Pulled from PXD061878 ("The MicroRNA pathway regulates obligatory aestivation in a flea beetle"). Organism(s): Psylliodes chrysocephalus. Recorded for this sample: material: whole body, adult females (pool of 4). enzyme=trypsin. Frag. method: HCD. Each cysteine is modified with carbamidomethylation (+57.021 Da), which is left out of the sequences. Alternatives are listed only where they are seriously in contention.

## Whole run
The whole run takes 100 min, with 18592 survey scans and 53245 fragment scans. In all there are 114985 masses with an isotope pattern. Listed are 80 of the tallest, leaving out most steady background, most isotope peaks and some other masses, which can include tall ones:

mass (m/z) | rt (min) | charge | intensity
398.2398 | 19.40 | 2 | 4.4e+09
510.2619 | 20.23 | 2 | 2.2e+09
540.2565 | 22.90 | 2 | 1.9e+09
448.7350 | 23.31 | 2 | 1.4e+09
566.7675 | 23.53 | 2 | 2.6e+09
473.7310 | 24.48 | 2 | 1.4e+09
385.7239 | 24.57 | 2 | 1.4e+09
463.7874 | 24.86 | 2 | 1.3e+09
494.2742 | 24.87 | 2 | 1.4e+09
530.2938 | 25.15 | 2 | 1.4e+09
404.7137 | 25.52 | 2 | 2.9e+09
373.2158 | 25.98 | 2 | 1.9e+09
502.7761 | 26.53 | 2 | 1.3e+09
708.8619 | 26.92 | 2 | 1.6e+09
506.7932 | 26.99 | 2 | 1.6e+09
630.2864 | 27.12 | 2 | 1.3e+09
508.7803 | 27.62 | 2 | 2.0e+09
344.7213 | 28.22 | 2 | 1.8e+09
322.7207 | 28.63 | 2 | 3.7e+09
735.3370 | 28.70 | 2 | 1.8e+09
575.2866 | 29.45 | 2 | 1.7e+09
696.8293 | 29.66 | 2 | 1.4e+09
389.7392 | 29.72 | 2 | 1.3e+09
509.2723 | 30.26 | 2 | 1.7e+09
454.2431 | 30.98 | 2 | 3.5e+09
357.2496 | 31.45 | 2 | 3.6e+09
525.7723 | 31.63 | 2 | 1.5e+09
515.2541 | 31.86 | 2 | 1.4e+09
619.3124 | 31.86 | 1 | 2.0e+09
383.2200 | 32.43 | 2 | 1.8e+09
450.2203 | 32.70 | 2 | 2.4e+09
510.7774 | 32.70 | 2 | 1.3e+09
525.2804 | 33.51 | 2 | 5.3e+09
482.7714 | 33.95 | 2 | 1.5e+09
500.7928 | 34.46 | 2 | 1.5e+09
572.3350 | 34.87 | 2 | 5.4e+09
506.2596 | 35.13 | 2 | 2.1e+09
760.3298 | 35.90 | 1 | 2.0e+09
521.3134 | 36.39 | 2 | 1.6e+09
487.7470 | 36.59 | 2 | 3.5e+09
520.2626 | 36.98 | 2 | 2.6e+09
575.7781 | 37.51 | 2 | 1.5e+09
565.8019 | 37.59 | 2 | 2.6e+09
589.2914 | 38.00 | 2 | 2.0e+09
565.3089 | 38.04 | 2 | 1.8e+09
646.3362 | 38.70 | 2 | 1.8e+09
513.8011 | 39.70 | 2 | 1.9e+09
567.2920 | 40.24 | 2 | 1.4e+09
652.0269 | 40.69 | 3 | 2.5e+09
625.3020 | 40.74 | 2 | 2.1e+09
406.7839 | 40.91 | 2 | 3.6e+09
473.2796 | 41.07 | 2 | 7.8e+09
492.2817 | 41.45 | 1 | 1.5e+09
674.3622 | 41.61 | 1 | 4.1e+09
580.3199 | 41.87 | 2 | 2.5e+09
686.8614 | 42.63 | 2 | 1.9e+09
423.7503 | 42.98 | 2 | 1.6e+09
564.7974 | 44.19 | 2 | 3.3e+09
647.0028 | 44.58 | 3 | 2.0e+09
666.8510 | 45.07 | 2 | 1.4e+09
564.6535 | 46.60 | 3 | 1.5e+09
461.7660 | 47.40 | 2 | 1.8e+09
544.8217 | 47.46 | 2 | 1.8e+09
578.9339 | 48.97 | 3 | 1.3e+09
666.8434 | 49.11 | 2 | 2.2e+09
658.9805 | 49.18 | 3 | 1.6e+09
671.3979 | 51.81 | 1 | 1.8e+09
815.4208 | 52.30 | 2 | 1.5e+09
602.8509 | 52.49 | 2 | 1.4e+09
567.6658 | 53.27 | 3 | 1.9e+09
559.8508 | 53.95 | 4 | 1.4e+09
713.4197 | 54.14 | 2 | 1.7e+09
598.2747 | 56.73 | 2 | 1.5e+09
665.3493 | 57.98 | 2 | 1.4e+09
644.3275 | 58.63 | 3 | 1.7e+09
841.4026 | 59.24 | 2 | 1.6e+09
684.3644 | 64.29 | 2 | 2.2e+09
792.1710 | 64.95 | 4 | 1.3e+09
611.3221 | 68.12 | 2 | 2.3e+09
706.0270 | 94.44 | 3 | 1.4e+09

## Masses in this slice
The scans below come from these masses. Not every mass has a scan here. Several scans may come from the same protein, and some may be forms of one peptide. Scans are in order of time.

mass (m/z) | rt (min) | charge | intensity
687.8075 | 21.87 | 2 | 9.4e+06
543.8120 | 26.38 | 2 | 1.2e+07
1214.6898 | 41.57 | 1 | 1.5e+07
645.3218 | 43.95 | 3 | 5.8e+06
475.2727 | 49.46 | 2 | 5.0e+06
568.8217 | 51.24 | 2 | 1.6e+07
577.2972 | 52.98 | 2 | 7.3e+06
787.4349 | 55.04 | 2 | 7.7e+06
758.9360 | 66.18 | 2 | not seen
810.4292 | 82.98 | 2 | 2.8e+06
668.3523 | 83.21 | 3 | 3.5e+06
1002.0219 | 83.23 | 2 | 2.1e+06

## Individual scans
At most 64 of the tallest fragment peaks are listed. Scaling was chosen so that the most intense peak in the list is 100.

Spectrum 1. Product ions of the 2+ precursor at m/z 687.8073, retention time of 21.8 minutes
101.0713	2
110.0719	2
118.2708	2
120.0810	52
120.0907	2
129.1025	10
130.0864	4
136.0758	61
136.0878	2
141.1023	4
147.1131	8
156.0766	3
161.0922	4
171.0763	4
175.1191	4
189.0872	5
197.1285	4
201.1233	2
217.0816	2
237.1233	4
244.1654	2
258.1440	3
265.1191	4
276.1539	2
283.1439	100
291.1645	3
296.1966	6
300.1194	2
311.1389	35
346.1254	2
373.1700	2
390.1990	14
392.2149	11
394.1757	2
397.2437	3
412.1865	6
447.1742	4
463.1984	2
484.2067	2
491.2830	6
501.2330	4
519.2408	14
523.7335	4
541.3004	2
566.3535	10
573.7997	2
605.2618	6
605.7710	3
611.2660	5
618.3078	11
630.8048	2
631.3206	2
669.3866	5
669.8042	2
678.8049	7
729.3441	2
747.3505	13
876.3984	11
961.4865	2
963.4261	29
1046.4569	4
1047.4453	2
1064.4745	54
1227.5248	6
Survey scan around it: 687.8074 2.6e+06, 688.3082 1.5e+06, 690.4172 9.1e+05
Assigned peaks: 147.11 y1 +K, 276.15 y2 +E, 390.20 y3 +N, 519.24 y4 +E, 618.31 y5 +V, 747.35 y6 +E, 876.40 y7 +E, 963.43 y8 +S, 1064.47 y9 +T, 1227.52 y10 +Y, 311.14 b2 +FY, 412.19 b3 +T, 129.10 y1-18, 130.09 y1-17, 258.14 y2-18, 373.17 y3-17, 501.23 y4-18, 729.34 y6-18, 1046.46 y9-18, 1047.45 y9-17, 523.73 y9-18^2+, 605.26 y10-18^2+, 394.18 b3-18, 283.14 a2, 678.80 prec-18^2+, 161.09 int. TS-28, 171.08 int. TS-18, 189.09 int. TS, 217.08 int. SE, 237.12 int. YT-28, 265.12 int. YT, 346.13 int. SEE, 447.17 int. TSEE, 120.08 imm F, 136.08 imm Y
Top candidate: FYTSEEVENEK
Match confidence: very strong

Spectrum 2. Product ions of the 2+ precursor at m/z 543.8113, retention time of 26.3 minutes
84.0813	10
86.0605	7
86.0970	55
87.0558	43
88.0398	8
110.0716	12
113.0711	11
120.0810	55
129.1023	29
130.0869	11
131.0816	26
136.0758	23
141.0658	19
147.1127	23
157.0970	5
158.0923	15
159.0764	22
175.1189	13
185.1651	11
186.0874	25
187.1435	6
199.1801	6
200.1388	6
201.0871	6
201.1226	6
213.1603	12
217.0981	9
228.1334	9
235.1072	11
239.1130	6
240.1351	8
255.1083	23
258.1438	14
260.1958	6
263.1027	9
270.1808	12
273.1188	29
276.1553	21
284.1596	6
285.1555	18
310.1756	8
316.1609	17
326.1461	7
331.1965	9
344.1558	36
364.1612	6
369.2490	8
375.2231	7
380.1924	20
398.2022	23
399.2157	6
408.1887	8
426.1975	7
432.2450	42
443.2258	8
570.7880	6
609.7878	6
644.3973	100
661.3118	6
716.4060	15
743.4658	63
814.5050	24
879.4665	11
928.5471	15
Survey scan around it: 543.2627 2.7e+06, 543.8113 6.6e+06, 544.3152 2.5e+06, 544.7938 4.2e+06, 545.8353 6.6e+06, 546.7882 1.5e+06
Assigned peaks: 147.11 y1 +K, 276.16 y2 +E, 375.22 y3 +V, 432.25 y4 +G, 644.40 y6 +VL, 743.47 y7 +V, 814.51 y8 +A, 928.55 y9 +N, 159.08 b2 +GT, 273.12 b3 +N, 344.16 b4 +A, 443.23 b5 +V, 129.10 y1-18, 130.09 y1-17, 258.14 y2-18, 141.07 b2-18, 255.11 b3-18, 326.15 b4-18, 426.20 b5-17, 131.08 a2, 316.16 a4, 157.10 int. GV, 158.09 int. NA-28, 185.17 int. VL-28, 186.09 int. NA, 213.16 int. VL, 270.18 int. AVV, 285.16 int. NAV, 369.25 int. VVLG, 84.08 imm K-17, 86.10 imm L/I, 87.06 imm N
Top candidate: GTNAVVLGVEK
Match confidence: very strong

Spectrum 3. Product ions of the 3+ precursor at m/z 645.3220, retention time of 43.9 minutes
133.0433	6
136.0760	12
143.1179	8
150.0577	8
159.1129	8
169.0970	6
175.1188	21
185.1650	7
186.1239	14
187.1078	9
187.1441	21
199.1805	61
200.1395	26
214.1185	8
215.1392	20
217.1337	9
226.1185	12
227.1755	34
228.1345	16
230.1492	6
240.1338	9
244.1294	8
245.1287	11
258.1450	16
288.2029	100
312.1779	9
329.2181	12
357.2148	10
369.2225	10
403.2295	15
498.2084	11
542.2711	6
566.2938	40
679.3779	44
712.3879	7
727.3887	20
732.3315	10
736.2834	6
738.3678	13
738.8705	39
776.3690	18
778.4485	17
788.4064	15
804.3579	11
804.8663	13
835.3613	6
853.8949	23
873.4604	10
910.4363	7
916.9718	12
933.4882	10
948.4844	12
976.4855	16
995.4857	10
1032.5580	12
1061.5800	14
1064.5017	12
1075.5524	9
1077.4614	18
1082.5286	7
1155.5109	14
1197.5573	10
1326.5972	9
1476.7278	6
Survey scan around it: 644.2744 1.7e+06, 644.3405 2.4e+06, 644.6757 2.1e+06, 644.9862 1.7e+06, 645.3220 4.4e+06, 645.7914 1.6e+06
Assigned peaks: 175.12 y1 +R, 288.20 y2 +I, 403.23 y3 +D, 566.29 y4 +Y, 679.38 y5 +L, 778.45 y6 +V, 1082.53 y9 +SGC, 1197.56 y10 +D, 1326.60 y11 +E, 732.33 y12^2+ +H, 804.36 y14^2+ +SG, 853.89 y15^2+ +V, 910.44 y16^2+ +L, 227.18 b2 +LL, 995.49 b10, 1155.51 b11 +C, 199.18 a2, 159.11 int. VS-28, 169.10 int. VS-18, 187.11 int. VS, 226.12 int. VSG-18, 244.13 int. VSG, 357.21 int. LVSG, 133.04 imm C(cam), 136.08 imm Y, 804.87 y14^2+ 13C
Top candidate: LLVSGHEDSGCVLYDIR with an M+1 precursor
Match confidence: very strong

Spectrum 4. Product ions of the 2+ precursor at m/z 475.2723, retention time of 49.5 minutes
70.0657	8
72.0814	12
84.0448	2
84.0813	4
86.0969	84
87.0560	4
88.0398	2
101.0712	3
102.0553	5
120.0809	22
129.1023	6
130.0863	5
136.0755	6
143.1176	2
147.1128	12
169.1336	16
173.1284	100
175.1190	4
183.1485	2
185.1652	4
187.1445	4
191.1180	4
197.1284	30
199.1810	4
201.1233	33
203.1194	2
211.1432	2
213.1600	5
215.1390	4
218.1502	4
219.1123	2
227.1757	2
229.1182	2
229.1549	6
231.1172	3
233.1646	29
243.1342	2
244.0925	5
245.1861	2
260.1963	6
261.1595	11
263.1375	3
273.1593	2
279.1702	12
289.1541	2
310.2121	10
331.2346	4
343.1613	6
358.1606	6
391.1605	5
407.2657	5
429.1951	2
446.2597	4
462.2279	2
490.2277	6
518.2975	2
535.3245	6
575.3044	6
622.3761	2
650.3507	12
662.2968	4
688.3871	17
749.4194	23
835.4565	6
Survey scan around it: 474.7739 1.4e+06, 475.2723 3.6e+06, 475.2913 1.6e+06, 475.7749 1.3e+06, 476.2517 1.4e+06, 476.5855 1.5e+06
Assigned peaks: 147.11 y1 +K, 260.20 y2 +I, 407.27 y3 +F, 535.32 y4 +Q, 650.35 y5 +D, 749.42 y6 +V, 201.12 b2 +SL, 129.10 y1-18, 130.09 y1-17, 518.30 y4-17, 173.13 a2, 185.17 int. LV-28, 213.16 int. LV, 233.16 int. FI-28, 244.09 int. DQ, 261.16 int. FI, 343.16 int. VDQ, 391.16 int. DQF, 490.23 int. VDQF, 72.08 imm V, 84.04 imm Q-17, 84.08 imm K-17, 86.10 imm L/I, 88.04 imm D, 101.07 imm Q, 120.08 imm F
Top candidate: SLVDQFIK
Match confidence: very strong

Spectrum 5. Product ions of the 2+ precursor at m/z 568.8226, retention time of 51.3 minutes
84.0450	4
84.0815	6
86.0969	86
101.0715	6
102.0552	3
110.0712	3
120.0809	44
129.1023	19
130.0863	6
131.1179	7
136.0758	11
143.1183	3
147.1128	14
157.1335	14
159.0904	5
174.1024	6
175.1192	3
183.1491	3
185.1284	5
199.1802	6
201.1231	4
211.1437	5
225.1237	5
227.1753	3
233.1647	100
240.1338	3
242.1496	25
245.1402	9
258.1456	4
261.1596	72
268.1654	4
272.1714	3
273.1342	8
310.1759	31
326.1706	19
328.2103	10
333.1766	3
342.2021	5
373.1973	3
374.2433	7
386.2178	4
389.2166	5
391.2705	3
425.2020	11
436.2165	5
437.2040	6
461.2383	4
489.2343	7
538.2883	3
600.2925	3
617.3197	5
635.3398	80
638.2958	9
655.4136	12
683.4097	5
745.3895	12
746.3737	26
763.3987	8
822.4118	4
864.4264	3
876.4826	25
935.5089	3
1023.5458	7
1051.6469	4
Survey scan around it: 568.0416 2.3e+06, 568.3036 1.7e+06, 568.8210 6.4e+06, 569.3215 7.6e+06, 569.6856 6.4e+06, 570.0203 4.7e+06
Assigned peaks: 147.11 y1 +K, 310.18 y2 +Y, 425.20 y3 +D, 538.29 y4 +L, 635.34 y5 +P, 763.40 y6 +Q, 876.48 y7 +I, 1023.55 y8 +F, 261.16 b2 +LF, 374.24 b3 +I, 129.10 y1-18, 130.09 y1-17, 745.39 y6-18, 746.37 y6-17, 373.20 y6-18^2+, 233.16 a2, 183.15 int. PL-28, 211.14 int. PL, 242.15 int. IQ, 326.17 int. PLD, 389.22 int. FIQ, 489.23 int. PLDY, 84.05 imm Q-17, 84.08 imm K-17, 86.10 imm L/I, 101.07 imm Q, 120.08 imm F, 136.08 imm Y
Top candidate: LFIQPLDYK
Match confidence: very strong

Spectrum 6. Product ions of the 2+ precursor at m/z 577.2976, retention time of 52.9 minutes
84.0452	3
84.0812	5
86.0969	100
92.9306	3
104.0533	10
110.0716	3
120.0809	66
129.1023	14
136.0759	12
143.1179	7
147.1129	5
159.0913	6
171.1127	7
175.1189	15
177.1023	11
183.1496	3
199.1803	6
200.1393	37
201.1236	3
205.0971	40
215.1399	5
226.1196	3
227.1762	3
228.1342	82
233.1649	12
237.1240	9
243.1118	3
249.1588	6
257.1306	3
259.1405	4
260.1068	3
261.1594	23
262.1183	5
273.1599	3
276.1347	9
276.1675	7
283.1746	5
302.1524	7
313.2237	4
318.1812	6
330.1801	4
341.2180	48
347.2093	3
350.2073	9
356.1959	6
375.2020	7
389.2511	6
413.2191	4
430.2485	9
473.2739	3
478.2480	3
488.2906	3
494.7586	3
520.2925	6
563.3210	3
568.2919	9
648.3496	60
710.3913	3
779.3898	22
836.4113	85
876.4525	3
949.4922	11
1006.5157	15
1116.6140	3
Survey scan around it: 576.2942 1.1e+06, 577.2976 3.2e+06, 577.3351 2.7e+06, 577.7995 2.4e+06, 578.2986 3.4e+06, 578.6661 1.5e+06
Assigned peaks: 175.12 y1 +R, 276.17 y2 +T, 389.25 y3 +I, 520.29 y4 +M, 648.35 y6 +AG, 779.39 y7 +M, 836.41 y8 +G, 949.49 y9 +L, 1006.52 y10 +G, 205.10 b2 +FG, 318.18 b3 +L, 375.20 b4 +G, 259.14 y2-17, 494.76 y10-18^2+, 177.10 a2, 347.21 a4, 568.29 prec-18^2+, 143.12 int. GL-28, 171.11 int. GL, 215.14 int. IT, 228.13 int. GLG, 260.11 int. GMA, 302.15 int. LGM, 86.10 imm L/I, 104.05 imm M, 120.08 imm F
Top candidate: FGLGMAGMITR
Match confidence: very strong

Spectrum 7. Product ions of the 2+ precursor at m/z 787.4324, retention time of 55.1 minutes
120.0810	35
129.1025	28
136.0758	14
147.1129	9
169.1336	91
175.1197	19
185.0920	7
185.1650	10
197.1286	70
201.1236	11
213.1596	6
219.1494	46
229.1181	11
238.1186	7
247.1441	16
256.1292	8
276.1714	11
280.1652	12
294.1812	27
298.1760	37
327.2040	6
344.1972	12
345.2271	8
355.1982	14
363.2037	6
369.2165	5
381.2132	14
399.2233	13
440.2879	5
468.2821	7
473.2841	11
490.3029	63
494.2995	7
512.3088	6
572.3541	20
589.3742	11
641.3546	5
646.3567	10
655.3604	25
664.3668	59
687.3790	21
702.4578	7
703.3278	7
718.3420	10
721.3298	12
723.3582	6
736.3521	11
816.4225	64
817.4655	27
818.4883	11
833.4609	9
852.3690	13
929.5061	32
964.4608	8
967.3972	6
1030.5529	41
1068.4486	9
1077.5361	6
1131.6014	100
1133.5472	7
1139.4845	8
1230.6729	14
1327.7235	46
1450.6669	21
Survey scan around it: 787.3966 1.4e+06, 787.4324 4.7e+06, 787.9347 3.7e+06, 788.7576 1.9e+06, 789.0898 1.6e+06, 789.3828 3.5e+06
Assigned peaks: 175.12 y1 +R, 345.23 y3 +AV, 473.28 y4 +Q, 572.35 y5 +V, 687.38 y6 +D, 816.42 y7 +E, 929.51 y8 +L, 1030.55 y9 +T, 1131.60 y10 +T, 1230.67 y11 +V, 1327.72 y12 +P, 664.37 y12^2+, 247.14 b2 +FV, 344.20 b3 +P, 655.36 y12-18^2+, 219.15 a2, 169.13 int. VP-28, 197.13 int. VP, 201.12 int. VT, 280.17 int. PVT-18, 298.18 int. PVT, 399.22 int. PVTT, 512.31 int. PVTTL, 641.35 int. PVTTLE, 120.08 imm F
Top candidate: FVPVTTLEDVQAVR
Match confidence: very strong

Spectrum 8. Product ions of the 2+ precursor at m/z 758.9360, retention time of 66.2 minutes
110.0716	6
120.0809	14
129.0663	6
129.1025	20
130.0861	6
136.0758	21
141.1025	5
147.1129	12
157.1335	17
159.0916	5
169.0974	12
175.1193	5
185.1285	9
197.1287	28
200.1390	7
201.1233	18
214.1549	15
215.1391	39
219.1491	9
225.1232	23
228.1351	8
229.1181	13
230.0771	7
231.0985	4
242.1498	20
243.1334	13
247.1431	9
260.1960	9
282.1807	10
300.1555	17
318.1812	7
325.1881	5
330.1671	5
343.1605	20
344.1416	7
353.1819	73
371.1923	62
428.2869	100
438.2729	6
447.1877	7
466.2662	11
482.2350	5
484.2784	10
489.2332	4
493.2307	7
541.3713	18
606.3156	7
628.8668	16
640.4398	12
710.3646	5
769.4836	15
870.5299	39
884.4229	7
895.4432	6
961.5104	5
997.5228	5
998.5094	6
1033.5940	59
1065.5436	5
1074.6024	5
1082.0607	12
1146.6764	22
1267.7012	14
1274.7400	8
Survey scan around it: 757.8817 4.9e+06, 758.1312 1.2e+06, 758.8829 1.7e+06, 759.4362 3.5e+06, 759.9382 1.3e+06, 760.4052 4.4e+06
Assigned peaks: 147.11 y1 +K, 260.20 y2 +I, 428.29 y4 +PA, 541.37 y5 +L, 640.44 y6 +V, 769.48 y7 +E, 870.53 y8 +T, 1033.59 y9 +Y, 1146.68 y10 +I, 1274.74 y11 +Q, 243.13 b2 +EI, 371.19 b3 +Q, 484.28 b4 +I, 129.10 y1-18, 130.09 y1-17, 628.87 y11-18^2+, 225.12 b2-18, 353.18 b3-18, 466.27 b4-18, 215.14 a2, 141.10 int. PA-28, 157.13 int. AI-28, 169.10 int. PA, 185.13 int. AI, 201.12 int. EV-28, 214.15 int. IQ-28, 229.12 int. EV, 231.10 int. TE, 242.15 int. IQ, 282.18 int. LPA, 330.17 int. TEV, 493.23 int. YTEV, 136.08 imm Y
Top candidate: EIQIYTEVLPAIK
Match confidence: very strong

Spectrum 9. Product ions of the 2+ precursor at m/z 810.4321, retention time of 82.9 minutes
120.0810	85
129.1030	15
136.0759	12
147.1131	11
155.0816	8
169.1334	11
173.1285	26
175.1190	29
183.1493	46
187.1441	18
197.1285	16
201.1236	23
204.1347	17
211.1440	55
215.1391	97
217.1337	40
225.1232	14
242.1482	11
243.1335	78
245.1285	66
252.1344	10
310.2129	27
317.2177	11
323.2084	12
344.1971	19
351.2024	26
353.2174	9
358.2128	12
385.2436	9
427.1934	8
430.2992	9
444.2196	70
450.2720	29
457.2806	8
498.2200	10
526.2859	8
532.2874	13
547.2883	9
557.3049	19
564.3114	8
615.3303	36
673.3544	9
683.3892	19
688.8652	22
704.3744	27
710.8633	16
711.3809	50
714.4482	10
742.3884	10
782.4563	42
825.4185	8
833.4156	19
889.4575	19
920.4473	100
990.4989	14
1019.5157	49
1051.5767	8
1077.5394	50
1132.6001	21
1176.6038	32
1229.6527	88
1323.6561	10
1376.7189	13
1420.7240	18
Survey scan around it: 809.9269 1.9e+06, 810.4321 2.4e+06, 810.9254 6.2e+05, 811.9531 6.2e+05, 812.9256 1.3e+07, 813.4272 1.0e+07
Assigned peaks: 175.12 y1 +R, 444.22 y4 +PGD, 557.30 y5 +L, 704.37 y6 +F, 833.42 y7 +E, 920.45 y8 +S, 1019.52 y9 +V, 1132.60 y10 +L, 1229.65 y11 +P, 615.33 y11^2+, 1376.72 y12 +F, 688.87 y12^2+, 243.13 b2 +EI, 427.19 y4-17, 225.12 b2-18, 215.14 a2, 155.08 int. PG, 183.15 int. PL-28, 211.14 int. PL, 217.13 int. FP-28, 245.13 int. FP, 310.21 int. PLV, 358.21 int. IFP, 457.28 int. FPLV, 526.29 int. PLVSE, 673.35 int. PLVSEF, 120.08 imm F
Top candidate: EIFPLVSEFLPGDR with an M+1 precursor
Match confidence: very strong

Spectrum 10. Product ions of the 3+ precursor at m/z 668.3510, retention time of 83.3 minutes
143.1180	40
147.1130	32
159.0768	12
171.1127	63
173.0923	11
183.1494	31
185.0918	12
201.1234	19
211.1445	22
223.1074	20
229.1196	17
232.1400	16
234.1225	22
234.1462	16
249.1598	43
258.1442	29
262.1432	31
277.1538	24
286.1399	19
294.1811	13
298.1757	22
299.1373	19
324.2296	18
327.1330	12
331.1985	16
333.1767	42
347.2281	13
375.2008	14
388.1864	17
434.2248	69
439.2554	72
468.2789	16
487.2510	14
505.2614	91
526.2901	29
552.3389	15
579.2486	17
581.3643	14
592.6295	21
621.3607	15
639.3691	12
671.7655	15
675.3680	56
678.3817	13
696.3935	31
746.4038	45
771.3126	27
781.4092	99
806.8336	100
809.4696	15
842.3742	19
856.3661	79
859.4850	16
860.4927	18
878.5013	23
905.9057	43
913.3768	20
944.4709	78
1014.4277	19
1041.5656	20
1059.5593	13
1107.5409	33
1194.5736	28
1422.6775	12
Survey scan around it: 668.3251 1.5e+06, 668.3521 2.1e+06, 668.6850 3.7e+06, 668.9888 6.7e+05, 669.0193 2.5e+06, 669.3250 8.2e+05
Assigned peaks: 147.11 y1 +K, 262.14 y2 +D, 333.18 y3 +A, 434.22 y4 +T, 505.26 y5 +A, 781.41 y7 +LY, 944.47 y8 +Y, 1107.54 y9 +Y, 1194.57 y10 +S, 1422.68 y12 +DL, 171.11 b2 +VA, 258.14 b3 +S, 468.28 b5 +PI, 581.36 b6 +L, 696.39 b7 +D, 809.47 b8 +L, 1059.56 b10 +SY, 487.25 y5-18, 678.38 b7-18, 878.50 b9-18, 1041.57 b10-18, 143.12 a2, 159.08 int. AS, 173.09 int. AT, 183.15 int. PI-28, 185.09 int. SP, 201.12 int. LS, 211.14 int. PI, 229.12 int. LD, 249.16 int. YL-28, 277.15 int. YL, 298.18 int. SPI, 299.14 int. YY-28, 324.23 int. PIL, 327.13 int. YY, 439.26 int. PILD, 552.34 int. PILDL, 639.37 int. PILDLS
Top candidate: VASPILDLSYYLYATADK
Match confidence: very strong

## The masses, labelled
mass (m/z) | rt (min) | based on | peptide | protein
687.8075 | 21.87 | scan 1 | FYTSEEVENEK | Proteasome subunit alpha type (A0A9P0CYY3)
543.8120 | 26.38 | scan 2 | GTNAVVLGVEK | Proteasome subunit alpha type (A0A9P0CYY3)
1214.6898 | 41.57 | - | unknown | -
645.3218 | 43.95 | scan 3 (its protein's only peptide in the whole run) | LLVSGHEDSGCVLYDIR with an M+1 precursor | CTLH domain-containing protein (A0A9P0C9U2) (rests on one peptide)
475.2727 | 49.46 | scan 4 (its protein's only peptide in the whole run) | SLVDQFIK | ATP-dependent Clp protease proteolytic subunit (A0A9P0DFD6) (rests on one peptide)
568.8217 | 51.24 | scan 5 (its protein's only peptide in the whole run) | LFIQPLDYK | Uncharacterized protein (A0A9P0GCV3) (rests on one peptide)
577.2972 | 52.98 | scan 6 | FGLGMAGMITR | CHK kinase-like domain-containing protein (A0A9P0CYF7)
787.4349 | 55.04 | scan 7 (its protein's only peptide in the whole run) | FVPVTTLEDVQAVR | CTLH domain-containing protein (A0A9P0C9U2) (rests on one peptide)
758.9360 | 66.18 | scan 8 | EIQIYTEVLPAIK | CHK kinase-like domain-containing protein (A0A9P0CYF7)
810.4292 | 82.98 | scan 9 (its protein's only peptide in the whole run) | EIFPLVSEFLPGDR with an M+1 precursor | CTLH domain-containing protein (A0A9P0C9U2) (rests on one peptide)
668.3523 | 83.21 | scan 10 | VASPILDLSYYLYATADK | CHK kinase-like domain-containing protein (A0A9P0CYF7)
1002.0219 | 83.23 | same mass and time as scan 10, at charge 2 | VASPILDLSYYLYATADK | CHK kinase-like domain-containing protein (A0A9P0CYF7)

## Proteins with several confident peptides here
- Scans 1 and 2: 2 peptides of Proteasome subunit alpha type (PSYICH_LOCUS9129, A0A9P0CYY3). These scans cover residues 39-49 and 177-187 of its 249 residues.
- Scans 3, 7 and 9: 3 peptides of CTLH domain-containing protein (PSYICH_LOCUS272, A0A9P0C9U2). These scans cover residues 164-177, 597-610 and 817-833 of its 922 residues.
- Scans 6, 8 and 10: 3 peptides of CHK kinase-like domain-containing protein (PSYICH_LOCUS9448, A0A9P0CYF7). These scans cover residues 118-130, 322-339 and 386-396 of its 447 residues.